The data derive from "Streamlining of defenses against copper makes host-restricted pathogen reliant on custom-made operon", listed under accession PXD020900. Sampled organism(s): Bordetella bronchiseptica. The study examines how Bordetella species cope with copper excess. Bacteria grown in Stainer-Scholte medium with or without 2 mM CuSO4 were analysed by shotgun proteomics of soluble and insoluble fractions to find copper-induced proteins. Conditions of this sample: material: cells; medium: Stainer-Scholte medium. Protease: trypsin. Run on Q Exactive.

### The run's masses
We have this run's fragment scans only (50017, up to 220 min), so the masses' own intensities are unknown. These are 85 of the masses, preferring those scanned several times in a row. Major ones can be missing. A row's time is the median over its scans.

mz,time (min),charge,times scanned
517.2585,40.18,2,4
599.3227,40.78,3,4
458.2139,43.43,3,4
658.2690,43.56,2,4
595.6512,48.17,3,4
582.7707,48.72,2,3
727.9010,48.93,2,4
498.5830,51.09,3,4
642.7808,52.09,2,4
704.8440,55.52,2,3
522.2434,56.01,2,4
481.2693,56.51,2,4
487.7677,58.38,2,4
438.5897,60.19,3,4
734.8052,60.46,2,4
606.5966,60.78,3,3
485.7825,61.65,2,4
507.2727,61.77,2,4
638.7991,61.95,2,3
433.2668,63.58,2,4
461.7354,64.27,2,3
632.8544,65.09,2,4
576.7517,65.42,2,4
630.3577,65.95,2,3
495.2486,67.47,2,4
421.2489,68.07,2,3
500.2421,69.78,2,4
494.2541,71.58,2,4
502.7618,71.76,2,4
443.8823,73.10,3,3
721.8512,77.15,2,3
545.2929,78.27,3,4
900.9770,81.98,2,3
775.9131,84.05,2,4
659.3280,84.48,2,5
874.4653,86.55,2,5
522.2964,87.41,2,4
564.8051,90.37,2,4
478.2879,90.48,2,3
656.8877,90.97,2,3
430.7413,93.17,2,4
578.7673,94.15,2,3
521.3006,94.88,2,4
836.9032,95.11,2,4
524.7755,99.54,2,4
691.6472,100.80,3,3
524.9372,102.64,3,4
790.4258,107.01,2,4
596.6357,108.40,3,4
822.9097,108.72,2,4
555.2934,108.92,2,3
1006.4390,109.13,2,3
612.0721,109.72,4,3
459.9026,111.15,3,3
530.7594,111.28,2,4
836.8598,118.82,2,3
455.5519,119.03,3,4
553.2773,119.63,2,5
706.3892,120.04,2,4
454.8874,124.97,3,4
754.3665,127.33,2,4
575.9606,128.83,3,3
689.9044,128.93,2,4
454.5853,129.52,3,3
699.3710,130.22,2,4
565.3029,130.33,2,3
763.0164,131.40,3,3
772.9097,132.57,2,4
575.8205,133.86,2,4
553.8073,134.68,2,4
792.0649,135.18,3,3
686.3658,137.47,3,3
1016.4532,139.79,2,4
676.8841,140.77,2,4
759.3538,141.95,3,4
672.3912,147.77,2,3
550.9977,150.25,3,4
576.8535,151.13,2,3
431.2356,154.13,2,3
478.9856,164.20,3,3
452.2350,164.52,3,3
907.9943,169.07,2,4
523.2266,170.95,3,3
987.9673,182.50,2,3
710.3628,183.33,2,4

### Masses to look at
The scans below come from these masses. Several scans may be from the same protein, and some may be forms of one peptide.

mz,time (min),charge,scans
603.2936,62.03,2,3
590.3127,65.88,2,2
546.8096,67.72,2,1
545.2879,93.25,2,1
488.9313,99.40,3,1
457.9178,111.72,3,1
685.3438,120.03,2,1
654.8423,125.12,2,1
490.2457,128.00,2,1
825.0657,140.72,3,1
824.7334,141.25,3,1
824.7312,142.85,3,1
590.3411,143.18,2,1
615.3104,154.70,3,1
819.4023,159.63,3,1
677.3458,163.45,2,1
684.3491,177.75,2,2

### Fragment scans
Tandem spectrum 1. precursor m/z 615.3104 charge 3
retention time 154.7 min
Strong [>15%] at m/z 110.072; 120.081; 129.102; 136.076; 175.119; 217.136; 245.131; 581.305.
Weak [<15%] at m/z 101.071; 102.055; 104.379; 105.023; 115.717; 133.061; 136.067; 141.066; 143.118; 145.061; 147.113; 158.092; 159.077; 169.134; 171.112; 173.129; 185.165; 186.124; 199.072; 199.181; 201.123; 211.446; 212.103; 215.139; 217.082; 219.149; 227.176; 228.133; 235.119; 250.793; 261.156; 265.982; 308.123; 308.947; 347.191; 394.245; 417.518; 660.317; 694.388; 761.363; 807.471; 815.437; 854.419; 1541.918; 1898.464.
Fragment assignments: Imm-E (102.06) | Imm-H (110.07) | y1-H2O+ (129.10) | Imm-Y (136.08) | b2+ (145.06) | y1+ (147.11) | b3+ (308.12) | y3+ (347.19) | y5+ (581.31) | y6+ (694.39) | y7+ (807.47)
Assignment: SGYSLTDAGNALIPHAEK
Posterior probability: 90%
Protein: LysR substrate-binding domain protein (L490_0108, A0ABR4RL07)

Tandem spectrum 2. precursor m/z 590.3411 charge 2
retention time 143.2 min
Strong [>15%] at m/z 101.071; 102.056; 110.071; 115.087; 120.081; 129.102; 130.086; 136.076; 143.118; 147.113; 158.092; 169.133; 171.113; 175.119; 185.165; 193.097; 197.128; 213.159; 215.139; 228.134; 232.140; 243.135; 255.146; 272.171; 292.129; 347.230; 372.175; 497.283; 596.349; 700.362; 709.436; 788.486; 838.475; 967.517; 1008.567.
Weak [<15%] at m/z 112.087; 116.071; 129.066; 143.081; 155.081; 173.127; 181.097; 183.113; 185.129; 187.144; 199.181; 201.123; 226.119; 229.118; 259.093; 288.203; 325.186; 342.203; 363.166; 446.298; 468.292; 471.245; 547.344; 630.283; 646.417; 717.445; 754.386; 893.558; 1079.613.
Fragment assignments: Imm-Q (101.07) | Imm-E (102.06) | Imm-R-NH3 (112.09) | y1-NH3+ (158.09) | y1+ (175.12) | a2+ (185.17) | b2+ (213.16) | y2-NH3+ (255.15) | y2+ (272.17) | internal-VPQ (325.19) | b3+ (342.20) | internal-LEE (372.18) | b4+ (471.25) | y4+ (497.28) | y5+ (596.35) | y6+ (709.44) | y7+ (838.48) | y8+ (967.52)
Assignment: VLEELVPQPR
Posterior probability: 99%
Protein: LysR substrate-binding domain protein (L490_0108, A0ABR4RL07)

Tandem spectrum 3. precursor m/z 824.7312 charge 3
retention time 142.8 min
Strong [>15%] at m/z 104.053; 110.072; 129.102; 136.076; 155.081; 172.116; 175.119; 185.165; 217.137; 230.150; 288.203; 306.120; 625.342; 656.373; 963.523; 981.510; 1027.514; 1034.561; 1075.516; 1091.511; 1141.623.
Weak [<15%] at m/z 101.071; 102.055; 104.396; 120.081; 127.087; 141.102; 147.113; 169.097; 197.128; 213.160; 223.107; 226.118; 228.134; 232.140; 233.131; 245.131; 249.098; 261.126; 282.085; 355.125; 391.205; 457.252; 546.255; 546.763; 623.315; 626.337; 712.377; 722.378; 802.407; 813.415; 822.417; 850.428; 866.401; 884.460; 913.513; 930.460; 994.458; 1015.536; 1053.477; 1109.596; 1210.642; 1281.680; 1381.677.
Fragment assignments: Imm-E (102.06) | Imm-M (104.05) | Imm-H (110.07) | y1+ (175.12) | a2+ (185.17) | b2+ (213.16) | internal-PGA (226.12) | internal-VGA (228.13) | y11++ (546.26) | b6+ (623.32) | b7+ (722.38) | y8-CH4SO+ (802.41) | y8+ (866.40) | y10-CH4SO+ (930.46) | b10+ (963.52) | y10+ (994.46) | y11-CH4SO+ (1027.51) | b11+ (1034.56) | y11+ (1091.51) | b14+ (1381.68)
Assignment: LVSGEHVGALAMSEPGAGSDVVSM(ox)R
Posterior probability: 90%
Protein: Isovaleryl-CoA dehydrogenase, mitochondrial (L490_4776, A0ABR4RFR6)

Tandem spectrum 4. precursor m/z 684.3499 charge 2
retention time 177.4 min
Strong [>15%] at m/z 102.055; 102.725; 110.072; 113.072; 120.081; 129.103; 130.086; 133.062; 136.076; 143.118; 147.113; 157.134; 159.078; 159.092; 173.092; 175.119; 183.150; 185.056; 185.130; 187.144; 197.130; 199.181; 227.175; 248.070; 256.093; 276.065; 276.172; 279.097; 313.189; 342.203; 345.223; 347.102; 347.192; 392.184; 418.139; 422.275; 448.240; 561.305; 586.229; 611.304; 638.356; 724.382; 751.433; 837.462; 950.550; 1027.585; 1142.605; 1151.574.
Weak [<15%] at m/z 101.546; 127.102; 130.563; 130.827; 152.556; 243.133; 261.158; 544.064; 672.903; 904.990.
Fragment assignments: Imm-E (102.06) | y1-H2O+ (129.10) | y1-NH3+ (130.09) | Imm-Y (136.08) | y1+ (147.11) | a2+ (248.07) | b2+ (276.07) | b3+ (347.10) | y3+ (347.19) | b4+ (418.14) | y4+ (448.24) | y5+ (611.30) | y6+ (724.38) | y8+ (950.55)
Assignment: DC(cam)AALILYTAEK
Posterior probability: 99%
Protein: Isovaleryl-CoA dehydrogenase, mitochondrial (L490_4776, A0ABR4RFR6)
Likely co-fragmented peptide: IIDYIISEFKK (2+, m/z 684.89): b2+ (227.18) | b3+ (342.20) | y3+ (422.28) | y6+ (751.43) | y8+ (1027.59) | y9+ (1142.61)

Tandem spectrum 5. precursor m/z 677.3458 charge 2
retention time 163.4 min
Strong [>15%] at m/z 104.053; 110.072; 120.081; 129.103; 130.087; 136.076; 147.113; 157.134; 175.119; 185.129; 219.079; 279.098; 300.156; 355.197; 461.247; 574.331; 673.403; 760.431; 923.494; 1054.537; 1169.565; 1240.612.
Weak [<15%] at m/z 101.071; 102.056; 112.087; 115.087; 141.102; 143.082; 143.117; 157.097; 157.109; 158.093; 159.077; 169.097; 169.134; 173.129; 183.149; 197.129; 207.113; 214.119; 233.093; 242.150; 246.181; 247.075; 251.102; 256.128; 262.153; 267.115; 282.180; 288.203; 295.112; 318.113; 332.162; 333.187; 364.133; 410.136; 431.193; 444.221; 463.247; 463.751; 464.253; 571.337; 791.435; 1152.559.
Fragment assignments: Imm-Q (101.07) | Imm-M (104.05) | Imm-R-NH3 (112.09) | Imm-Y (136.08) | y1-H2O+ (157.11) | a2+ (157.13) | y1-NH3+ (158.09) | internal-AS (159.08) | y1+ (175.12) | b2+ (185.13) | internal-DM-CO (219.08) | internal-YS-H2O (233.09) | internal-LQ (242.15) | internal-DM (247.08) | internal-YS (251.10) | y2+ (262.15) | internal-MY-CO (267.12) | internal-MY (295.11) | b3+ (300.16) | internal-ADM (318.11) | y3+ (333.19) | internal-DMY (410.14) | b4+ (431.19) | y4-NH3+ (444.22) | y4+ (461.25) | y5+ (574.33) | y6+ (673.40) | y7+ (760.43) | y8+ (923.49) | y9+ (1054.54) | y10+ (1169.57) | y11+ (1240.61)
Assignment: IADMYSVLQASR
Posterior probability: 99%
Protein: Isovaleryl-CoA dehydrogenase, mitochondrial (L490_4776, A0ABR4RFR6)

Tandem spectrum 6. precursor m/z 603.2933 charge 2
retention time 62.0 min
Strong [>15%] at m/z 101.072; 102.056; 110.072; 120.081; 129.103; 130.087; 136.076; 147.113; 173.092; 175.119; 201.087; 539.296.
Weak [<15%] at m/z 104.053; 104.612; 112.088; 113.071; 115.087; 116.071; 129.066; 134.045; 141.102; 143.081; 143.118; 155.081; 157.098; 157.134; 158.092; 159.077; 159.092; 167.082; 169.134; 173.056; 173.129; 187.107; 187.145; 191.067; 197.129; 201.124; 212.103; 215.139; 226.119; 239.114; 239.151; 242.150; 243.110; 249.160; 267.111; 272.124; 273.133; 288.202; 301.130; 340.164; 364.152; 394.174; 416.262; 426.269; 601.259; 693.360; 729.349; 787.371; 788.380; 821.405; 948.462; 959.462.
Fragment assignments: -
Assignment: unassigned

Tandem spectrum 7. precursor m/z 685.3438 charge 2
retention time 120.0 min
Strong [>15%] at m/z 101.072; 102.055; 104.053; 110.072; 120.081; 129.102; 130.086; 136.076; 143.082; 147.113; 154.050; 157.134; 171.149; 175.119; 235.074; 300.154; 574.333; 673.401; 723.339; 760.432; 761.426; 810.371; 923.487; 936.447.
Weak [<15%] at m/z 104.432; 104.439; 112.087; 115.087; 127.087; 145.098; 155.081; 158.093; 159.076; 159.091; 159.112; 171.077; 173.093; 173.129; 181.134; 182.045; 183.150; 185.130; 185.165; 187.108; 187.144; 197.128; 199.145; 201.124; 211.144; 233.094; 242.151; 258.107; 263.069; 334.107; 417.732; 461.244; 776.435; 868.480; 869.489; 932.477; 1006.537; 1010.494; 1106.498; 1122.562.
Against scan 5, this peptide measures about 16.00 Da heavier. The peaks in common include that scan's b2+, b3+, y1+, y4+, y5+, y6+, y7+ and y8+.
Fragment assignments: Imm-Q (101.07) | Imm-M (104.05) | Imm-R-NH3 (112.09) | Imm-Y (136.08) | a2+ (157.13) | y1-NH3+ (158.09) | y1+ (175.12) | b2+ (185.13) | b3+ (300.15) | internal-ADM(ox) (334.11) | y4+ (461.24) | y5+ (574.33) | y6+ (673.40) | y7+ (760.43) | y8+ (923.49) | y9-CH4SO+ (1006.54)
Assignment: IADM(ox)YSVLQASR
Posterior probability: 99%
Protein: Isovaleryl-CoA dehydrogenase, mitochondrial (L490_4776, A0ABR4RFR6)

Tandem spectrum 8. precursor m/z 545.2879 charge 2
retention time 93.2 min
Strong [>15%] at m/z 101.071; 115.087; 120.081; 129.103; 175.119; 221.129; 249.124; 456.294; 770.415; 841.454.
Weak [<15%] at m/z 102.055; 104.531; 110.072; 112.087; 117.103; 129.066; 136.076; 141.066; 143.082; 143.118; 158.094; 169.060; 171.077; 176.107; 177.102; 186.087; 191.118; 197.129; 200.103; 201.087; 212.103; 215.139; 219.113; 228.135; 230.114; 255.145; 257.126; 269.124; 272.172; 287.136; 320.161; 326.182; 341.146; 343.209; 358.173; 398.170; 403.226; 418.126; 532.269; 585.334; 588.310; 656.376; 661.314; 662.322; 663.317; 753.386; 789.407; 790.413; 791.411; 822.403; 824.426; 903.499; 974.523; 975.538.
Fragment assignments: Imm-E (102.06) | Imm-R-NH3 (112.09) | Imm-F (120.08) | y1-NH3+ (158.09) | y1+ (175.12) | internal-AN (186.09) | internal-FA-CO (191.12) | internal-AE (201.09) | internal-FA (219.11) | a2+ (221.13) | b2+ (249.12) | y2-NH3+ (255.15) | internal-ANA (257.13) | y2+ (272.17) | b3+ (320.16) | y3-NH3+ (326.18) | y3+ (343.21) | y4+ (456.29) | y5+ (585.33) | y6+ (656.38) | y7-NH3+ (753.39) | y7+ (770.42) | y8-NH3+ (824.43) | y8+ (841.45)
Assignment: TFANAEIAPR
Posterior probability: 99%
Protein: Isovaleryl-CoA dehydrogenase, mitochondrial (L490_4776, A0ABR4RFR6)

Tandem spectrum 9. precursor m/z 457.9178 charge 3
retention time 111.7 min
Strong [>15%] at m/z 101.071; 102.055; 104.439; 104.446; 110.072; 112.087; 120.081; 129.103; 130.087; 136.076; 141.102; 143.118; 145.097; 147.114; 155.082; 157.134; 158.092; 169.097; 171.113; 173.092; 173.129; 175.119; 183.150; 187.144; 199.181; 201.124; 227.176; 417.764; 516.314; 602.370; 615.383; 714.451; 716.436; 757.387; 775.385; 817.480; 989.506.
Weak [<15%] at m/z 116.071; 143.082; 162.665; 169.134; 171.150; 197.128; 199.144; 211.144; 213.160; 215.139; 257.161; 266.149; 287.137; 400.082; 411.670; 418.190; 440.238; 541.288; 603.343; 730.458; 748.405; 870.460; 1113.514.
Fragment assignments: Imm-Q (101.07) | Imm-H (110.07) | Imm-R-NH3 (112.09) | Imm-F (120.08) | a2+ (145.10) | b2-H2O+ (155.08) | y1-NH3+ (158.09) | b2+ (173.09) | y1+ (175.12) | y3+ (440.24) | y4+ (541.29) | y6-H2O+ (757.39) | y6+ (775.39) | y7-H2O+ (870.46) | y8+ (989.51)
Assignment: TAPITLSFTHQR
Posterior probability: 99%
Protein: PF14302 domain protein (L490_0585, A0ABR4RMP9)

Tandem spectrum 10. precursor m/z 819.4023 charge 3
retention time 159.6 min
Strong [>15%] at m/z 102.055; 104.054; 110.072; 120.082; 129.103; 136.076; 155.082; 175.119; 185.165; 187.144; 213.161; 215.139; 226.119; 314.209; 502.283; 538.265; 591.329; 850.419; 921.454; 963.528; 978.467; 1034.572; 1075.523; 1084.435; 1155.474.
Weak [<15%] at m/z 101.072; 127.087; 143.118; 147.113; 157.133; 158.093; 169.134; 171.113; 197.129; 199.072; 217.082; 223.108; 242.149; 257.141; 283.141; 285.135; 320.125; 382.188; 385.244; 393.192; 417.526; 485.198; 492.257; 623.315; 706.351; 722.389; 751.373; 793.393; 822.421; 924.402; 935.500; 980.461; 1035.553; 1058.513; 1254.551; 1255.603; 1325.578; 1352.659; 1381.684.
Compared with scan 3, the neutral mass is about 15.99 Da lighter. Shared peaks include scan 3's b2+, b6+, b7+, b10+, b11+, b14+ and y1+. Shifted by that mass, divided by the ion's charge: scan 3's y8+ to 850.42, y10+ to 978.47, y11+ to 1075.52, y11++ to 538.27.
Fragment assignments: Imm-E (102.06) | Imm-M (104.05) | Imm-H (110.07) | internal-PG-CO (127.09) | internal-PG (155.08) | y1-NH3+ (158.09) | y1+ (175.12) | a2+ (185.17) | internal-SE-H2O (199.07) | b2+ (213.16) | internal-SE (217.08) | internal-PGA (226.12) | internal-GAL (242.15) | internal-PGAG (283.14) | y3+ (393.19) | internal-PGAGSD (485.20) | y4+ (492.26) | y11++ (538.27) | y5+ (591.33) | b6+ (623.32) | y6+ (706.35) | b7+ (722.39) | y7+ (793.39) | y8+ (850.42) | y9+ (921.45) | b10+ (963.53) | y10+ (978.47) | b11+ (1034.57) | y11+ (1075.52) | b14+ (1381.68)
Assignment: LVSGEHVGALAMSEPGAGSDVVSMR
Posterior probability: 99%
Protein: Isovaleryl-CoA dehydrogenase, mitochondrial (L490_4776, A0ABR4RFR6)

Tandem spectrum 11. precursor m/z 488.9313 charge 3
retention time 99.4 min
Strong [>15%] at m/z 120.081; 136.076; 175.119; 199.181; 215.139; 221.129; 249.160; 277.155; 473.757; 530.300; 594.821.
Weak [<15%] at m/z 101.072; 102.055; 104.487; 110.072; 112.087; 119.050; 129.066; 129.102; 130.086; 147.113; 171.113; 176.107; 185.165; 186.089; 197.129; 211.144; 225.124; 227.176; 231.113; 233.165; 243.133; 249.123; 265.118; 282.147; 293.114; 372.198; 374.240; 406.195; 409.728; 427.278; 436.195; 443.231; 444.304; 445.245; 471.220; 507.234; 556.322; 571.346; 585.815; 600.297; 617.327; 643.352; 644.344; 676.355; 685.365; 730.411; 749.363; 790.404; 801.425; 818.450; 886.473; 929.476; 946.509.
Fragment assignments: internal-GA-CO (101.07) | Imm-E (102.06) | Imm-R-NH3 (112.09) | internal-GA (129.07) | Imm-Y (136.08) | internal-IG (171.11) | y1+ (175.12) | internal-GAG (186.09) | internal-EI-CO (215.14) | internal-EI-H2O (225.12) | internal-EI (243.13) | a2+ (249.16) | internal-YE-CO (265.12) | b2+ (277.16) | internal-YE (293.11) | b3+ (406.20) | y7++ (409.73) | y3-NH3+ (427.28) | y3+ (444.30) | y8++ (445.25) | y9++ (473.76) | y10++ (530.30) | y4-NH3+ (556.32) | y11-H2O++ (585.82) | y11++ (594.82) | y5-NH3+ (643.35) | y12++ (676.36) | y7-NH3+ (801.43) | y7+ (818.45) | y9-NH3+ (929.48) | y9+ (946.51)
Assignment: LYEIGAGTSEIRR
Posterior probability: 99%
Protein: Isovaleryl-CoA dehydrogenase, mitochondrial (L490_4776, A0ABR4RFR6)

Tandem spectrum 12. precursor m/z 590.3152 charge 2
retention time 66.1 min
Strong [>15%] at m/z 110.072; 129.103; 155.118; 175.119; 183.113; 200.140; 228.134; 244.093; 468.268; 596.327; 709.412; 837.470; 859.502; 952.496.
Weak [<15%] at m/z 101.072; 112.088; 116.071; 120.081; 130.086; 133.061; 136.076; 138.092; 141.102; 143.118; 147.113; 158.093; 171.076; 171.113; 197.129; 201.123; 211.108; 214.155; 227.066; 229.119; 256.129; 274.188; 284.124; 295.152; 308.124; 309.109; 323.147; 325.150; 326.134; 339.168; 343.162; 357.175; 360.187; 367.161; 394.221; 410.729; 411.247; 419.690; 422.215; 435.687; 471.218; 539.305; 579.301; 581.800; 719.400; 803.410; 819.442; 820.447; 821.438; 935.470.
Fragment assignments: Imm-Q (101.07) | Imm-H (110.07) | Imm-R-NH3 (112.09) | internal-LG-CO (143.12) | y1-NH3+ (158.09) | internal-LG (171.11) | y1+ (175.12) | a2+ (200.14) | internal-LD-CO (201.12) | b2-NH3+ (211.11) | b2+ (228.13) | internal-LD (229.12) | internal-DQ (244.09) | y2+ (274.19) | internal-GAGH (323.15) | b3-H2O+ (325.15) | b3-NH3+ (326.13) | b3+ (343.16) | internal-LDQ (357.18) | y3-NH3+ (394.22) | y8-NH3++ (410.73) | y3+ (411.25) | y4+ (468.27) | b4+ (471.22) | y5+ (539.31) | y6-NH3+ (579.30) | parent-NH3++ (581.80) | y6+ (596.33) | y7+ (709.41) | y8-NH3+ (820.45) | y8+ (837.47) | y9-NH3+ (935.47) | y9+ (952.50)
Assignment: NLDQLGAGHVR
Posterior probability: 99%
Protein: Isovaleryl-CoA dehydrogenase, mitochondrial (L490_4776, A0ABR4RFR6)

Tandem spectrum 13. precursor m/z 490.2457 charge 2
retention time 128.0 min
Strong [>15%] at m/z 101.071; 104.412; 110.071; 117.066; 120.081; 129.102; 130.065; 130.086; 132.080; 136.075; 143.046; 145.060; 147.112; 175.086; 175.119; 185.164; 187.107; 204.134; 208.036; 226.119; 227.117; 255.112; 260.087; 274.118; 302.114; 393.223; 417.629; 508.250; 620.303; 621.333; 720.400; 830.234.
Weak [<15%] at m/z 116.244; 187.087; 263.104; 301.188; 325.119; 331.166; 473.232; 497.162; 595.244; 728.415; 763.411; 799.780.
Fragment assignments: a2+ (117.07) | Imm-F (120.08) | b2+ (145.06) | y1+ (175.12) | b3+ (260.09) | y3+ (393.22) | y4+ (508.25) | y5+ (621.33) | y6+ (720.40)
Assignment: SGDVLDFAR
Posterior probability: 99%
Protein: PF14302 domain protein (L490_0585, A0ABR4RMP9)

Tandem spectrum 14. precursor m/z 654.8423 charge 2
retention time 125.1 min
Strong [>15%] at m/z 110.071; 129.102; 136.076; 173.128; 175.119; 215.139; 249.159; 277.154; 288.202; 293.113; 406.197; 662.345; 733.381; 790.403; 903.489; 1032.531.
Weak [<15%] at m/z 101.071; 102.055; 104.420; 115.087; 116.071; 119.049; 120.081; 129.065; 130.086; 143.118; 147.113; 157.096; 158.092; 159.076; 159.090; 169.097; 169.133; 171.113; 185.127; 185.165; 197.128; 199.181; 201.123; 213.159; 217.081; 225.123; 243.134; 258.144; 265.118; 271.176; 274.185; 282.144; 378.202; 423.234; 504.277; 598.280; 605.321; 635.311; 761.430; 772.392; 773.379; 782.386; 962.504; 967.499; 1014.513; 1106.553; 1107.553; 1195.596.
Compared with scan 11, this peptide measures about 156.10 Da lighter. The peaks in common include that scan's b2+, b3+ and y1+. Moved by the same mass: scan 11's y3+ to 288.20 (y2+ here), y7+ to 662.35 (y6+ here), y9+ to 790.40 (y8+ here).
Fragment assignments: internal-GA-CO (101.07) | Imm-E (102.06) | internal-GA (129.07) | Imm-Y (136.08) | internal-IG-CO (143.12) | y1-NH3+ (158.09) | internal-GT (159.08) | internal-IG (171.11) | y1+ (175.12) | internal-EI-CO (215.14) | internal-SE (217.08) | internal-EI-H2O (225.12) | internal-EI (243.13) | a2+ (249.16) | internal-YE-CO (265.12) | y2-NH3+ (271.18) | b2+ (277.15) | y2+ (288.20) | internal-YE (293.11) | a3+ (378.20) | b3+ (406.20) | y4+ (504.28) | y5+ (605.32) | y6+ (662.35) | y7+ (733.38) | y8-H2O+ (772.39) | y8-NH3+ (773.38) | y8+ (790.40) | y9+ (903.49) | y10-H2O+ (1014.51) | y10+ (1032.53) | y11+ (1195.60)
Assignment: LYEIGAGTSEIR
Posterior probability: 99%
Protein: Isovaleryl-CoA dehydrogenase, mitochondrial (L490_4776, A0ABR4RFR6)
Likely co-fragmented peptide: SLGSSNPYNLVR (2+, m/z 653.84): b2+ (201.12) | b3+ (258.14) | y2+ (274.19) | y6+ (761.43) | y8+ (962.50) | y10+ (1106.55)

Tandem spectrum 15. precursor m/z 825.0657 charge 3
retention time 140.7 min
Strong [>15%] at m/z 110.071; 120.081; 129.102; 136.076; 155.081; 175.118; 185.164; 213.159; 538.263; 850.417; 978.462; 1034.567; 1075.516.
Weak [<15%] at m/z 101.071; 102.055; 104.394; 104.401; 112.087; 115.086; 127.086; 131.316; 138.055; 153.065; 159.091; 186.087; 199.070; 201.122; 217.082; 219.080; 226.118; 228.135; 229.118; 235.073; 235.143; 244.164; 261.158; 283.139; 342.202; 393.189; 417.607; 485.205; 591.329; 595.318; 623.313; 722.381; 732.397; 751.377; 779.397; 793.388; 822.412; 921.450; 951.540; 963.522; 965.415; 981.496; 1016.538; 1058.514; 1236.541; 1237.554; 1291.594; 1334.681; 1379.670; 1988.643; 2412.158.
Fragment assignments: Imm-E (102.06) | Imm-H (110.07) | Imm-R-NH3 (112.09) | internal-PG-CO (127.09) | internal-PG (155.08) | y1+ (175.12) | a2+ (185.16) | internal-GAG (186.09) | internal-SE-H2O (199.07) | b2+ (213.16) | internal-SE (217.08) | internal-AM(ox) (219.08) | internal-PGA (226.12) | internal-VGA (228.14) | internal-M(ox)S (235.07) | internal-PGAG (283.14) | y3+ (393.19) | y11++ (538.26) | y5+ (591.33) | a6+ (595.32) | b6+ (623.31) | b7+ (722.38) | b8+ (779.40) | y7+ (793.39) | y8+ (850.42) | y9+ (921.45) | b10+ (963.52) | y10+ (978.46) | b11-H2O+ (1016.54) | b11+ (1034.57) | y11+ (1075.52) | y13+ (1291.59) | b14-H2O+ (1379.67)
Assignment: LVSGEHVGALAM(ox)SEPGAGSDVVSMR as its M+1 isotope
Posterior probability: 99%
Protein: Isovaleryl-CoA dehydrogenase, mitochondrial (L490_4776, A0ABR4RFR6)

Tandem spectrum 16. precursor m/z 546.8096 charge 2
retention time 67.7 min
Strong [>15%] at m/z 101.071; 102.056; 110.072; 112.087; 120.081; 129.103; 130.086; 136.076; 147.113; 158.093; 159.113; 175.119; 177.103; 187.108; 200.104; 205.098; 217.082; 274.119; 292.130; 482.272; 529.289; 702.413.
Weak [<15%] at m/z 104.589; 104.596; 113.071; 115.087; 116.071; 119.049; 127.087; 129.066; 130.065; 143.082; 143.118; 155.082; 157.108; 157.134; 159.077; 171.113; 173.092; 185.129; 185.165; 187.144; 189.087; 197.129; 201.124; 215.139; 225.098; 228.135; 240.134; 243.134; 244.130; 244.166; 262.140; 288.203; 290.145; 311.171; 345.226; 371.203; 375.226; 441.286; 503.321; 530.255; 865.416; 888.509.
Fragment assignments: Imm-Q (101.07) | Imm-F (120.08) | y1-H2O+ (129.10) | y1-NH3+ (130.09) | y1+ (147.11) | a2+ (177.10) | b2+ (205.10) | y2-H2O+ (244.13) | y2+ (262.14) | b3-H2O+ (274.12) | b3+ (292.13) | y3+ (375.23) | internal-AQKL (441.29) | y4+ (503.32) | y6+ (702.41) | y8+ (888.51)
Assignment: GFSVAQKLDK
Posterior probability: 90%
Protein: Isovaleryl-CoA dehydrogenase, mitochondrial (L490_4776, A0ABR4RFR6)

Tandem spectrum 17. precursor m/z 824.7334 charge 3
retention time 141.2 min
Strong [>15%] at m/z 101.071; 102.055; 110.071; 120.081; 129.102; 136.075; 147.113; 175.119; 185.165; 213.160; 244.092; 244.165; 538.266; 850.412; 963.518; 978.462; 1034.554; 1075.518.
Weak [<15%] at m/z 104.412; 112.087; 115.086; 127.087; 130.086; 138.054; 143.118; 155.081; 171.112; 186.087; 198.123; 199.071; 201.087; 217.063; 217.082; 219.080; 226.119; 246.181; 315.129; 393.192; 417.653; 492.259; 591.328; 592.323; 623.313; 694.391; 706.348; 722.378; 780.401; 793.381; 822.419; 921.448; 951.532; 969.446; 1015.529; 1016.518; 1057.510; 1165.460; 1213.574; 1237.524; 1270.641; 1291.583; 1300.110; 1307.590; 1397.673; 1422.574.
The same precursor as scan 3, but 2 min earlier. A modification may sit on another residue here, which would move the fragments between the two sites. Shared peaks include scan 3's b2+, b6+, b7+, b10+, b11+ and y1+.
Fragment assignments: Imm-E (102.06) | Imm-H (110.07) | Imm-R-NH3 (112.09) | internal-PG-CO (127.09) | internal-PG (155.08) | y1+ (175.12) | a2+ (185.17) | internal-GAG (186.09) | internal-SE-H2O (199.07) | b2+ (213.16) | internal-SE (217.08) | internal-AM(ox) (219.08) | internal-PGA (226.12) | y3+ (393.19) | y4+ (492.26) | y11++ (538.27) | y5+ (591.33) | b6+ (623.31) | a7+ (694.39) | y6+ (706.35) | b7+ (722.38) | y7+ (793.38) | y8+ (850.41) | y9+ (921.45) | b10+ (963.52) | y10+ (978.46) | b11+ (1034.55) | y11-H2O+ (1057.51) | y11+ (1075.52) | y13+ (1291.58) | b14+ (1397.67)
Assignment: LVSGEHVGALAM(ox)SEPGAGSDVVSMR
Posterior probability: 99%
Protein: Isovaleryl-CoA dehydrogenase, mitochondrial (L490_4776, A0ABR4RFR6)

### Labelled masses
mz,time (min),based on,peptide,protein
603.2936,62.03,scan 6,unlabelled,-
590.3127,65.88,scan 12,NLDQLGAGHVR,"Isovaleryl-CoA dehydrogenase, mitochondrial (A0ABR4RFR6)"
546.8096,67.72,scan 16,GFSVAQKLDK,"Isovaleryl-CoA dehydrogenase, mitochondrial (A0ABR4RFR6)"
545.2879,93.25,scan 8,TFANAEIAPR,"Isovaleryl-CoA dehydrogenase, mitochondrial (A0ABR4RFR6)"
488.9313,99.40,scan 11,LYEIGAGTSEIRR,"Isovaleryl-CoA dehydrogenase, mitochondrial (A0ABR4RFR6)"
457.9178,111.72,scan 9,TAPITLSFTHQR,PF14302 domain protein (A0ABR4RMP9)
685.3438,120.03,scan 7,IADM(ox)YSVLQASR,"Isovaleryl-CoA dehydrogenase, mitochondrial (A0ABR4RFR6)"
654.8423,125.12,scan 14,LYEIGAGTSEIR,"Isovaleryl-CoA dehydrogenase, mitochondrial (A0ABR4RFR6)"
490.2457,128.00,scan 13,SGDVLDFAR,PF14302 domain protein (A0ABR4RMP9)
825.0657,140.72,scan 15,LVSGEHVGALAM(ox)SEPGAGSDVVSMR as its M+1 isotope,"Isovaleryl-CoA dehydrogenase, mitochondrial (A0ABR4RFR6)"
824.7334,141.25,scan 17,LVSGEHVGALAM(ox)SEPGAGSDVVSMR,"Isovaleryl-CoA dehydrogenase, mitochondrial (A0ABR4RFR6)"
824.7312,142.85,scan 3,LVSGEHVGALAMSEPGAGSDVVSM(ox)R,"Isovaleryl-CoA dehydrogenase, mitochondrial (A0ABR4RFR6)"
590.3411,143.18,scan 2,VLEELVPQPR,LysR substrate-binding domain protein (A0ABR4RL07)
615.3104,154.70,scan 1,SGYSLTDAGNALIPHAEK,LysR substrate-binding domain protein (A0ABR4RL07)
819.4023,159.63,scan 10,LVSGEHVGALAMSEPGAGSDVVSMR,"Isovaleryl-CoA dehydrogenase, mitochondrial (A0ABR4RFR6)"
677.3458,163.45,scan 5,IADMYSVLQASR,"Isovaleryl-CoA dehydrogenase, mitochondrial (A0ABR4RFR6)"
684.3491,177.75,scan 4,DC(cam)AALILYTAEK,"Isovaleryl-CoA dehydrogenase, mitochondrial (A0ABR4RFR6)"

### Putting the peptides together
- Scans 1 and 2: 2 peptides of LysR substrate-binding domain protein (L490_0108, A0ABR4RL07). These scans cover residues 57-74 and 207-216 of its 302 residues.
- Scans 3, 4, 5, 7, 8, 10, 11, 12, 14, 15, 16 and 17: 8 peptides of Isovaleryl-CoA dehydrogenase, mitochondrial (L490_4776, A0ABR4RFR6). These scans cover residues 23-32, 119-143, 197-206, 290-301, 310-320, 325-336 and 368-380 of its 392 residues.
- Scans 9 and 13: 2 peptides of PF14302 domain protein (L490_0585, A0ABR4RMP9). These scans cover residues 72-83 and 160-168 of its 271 residues.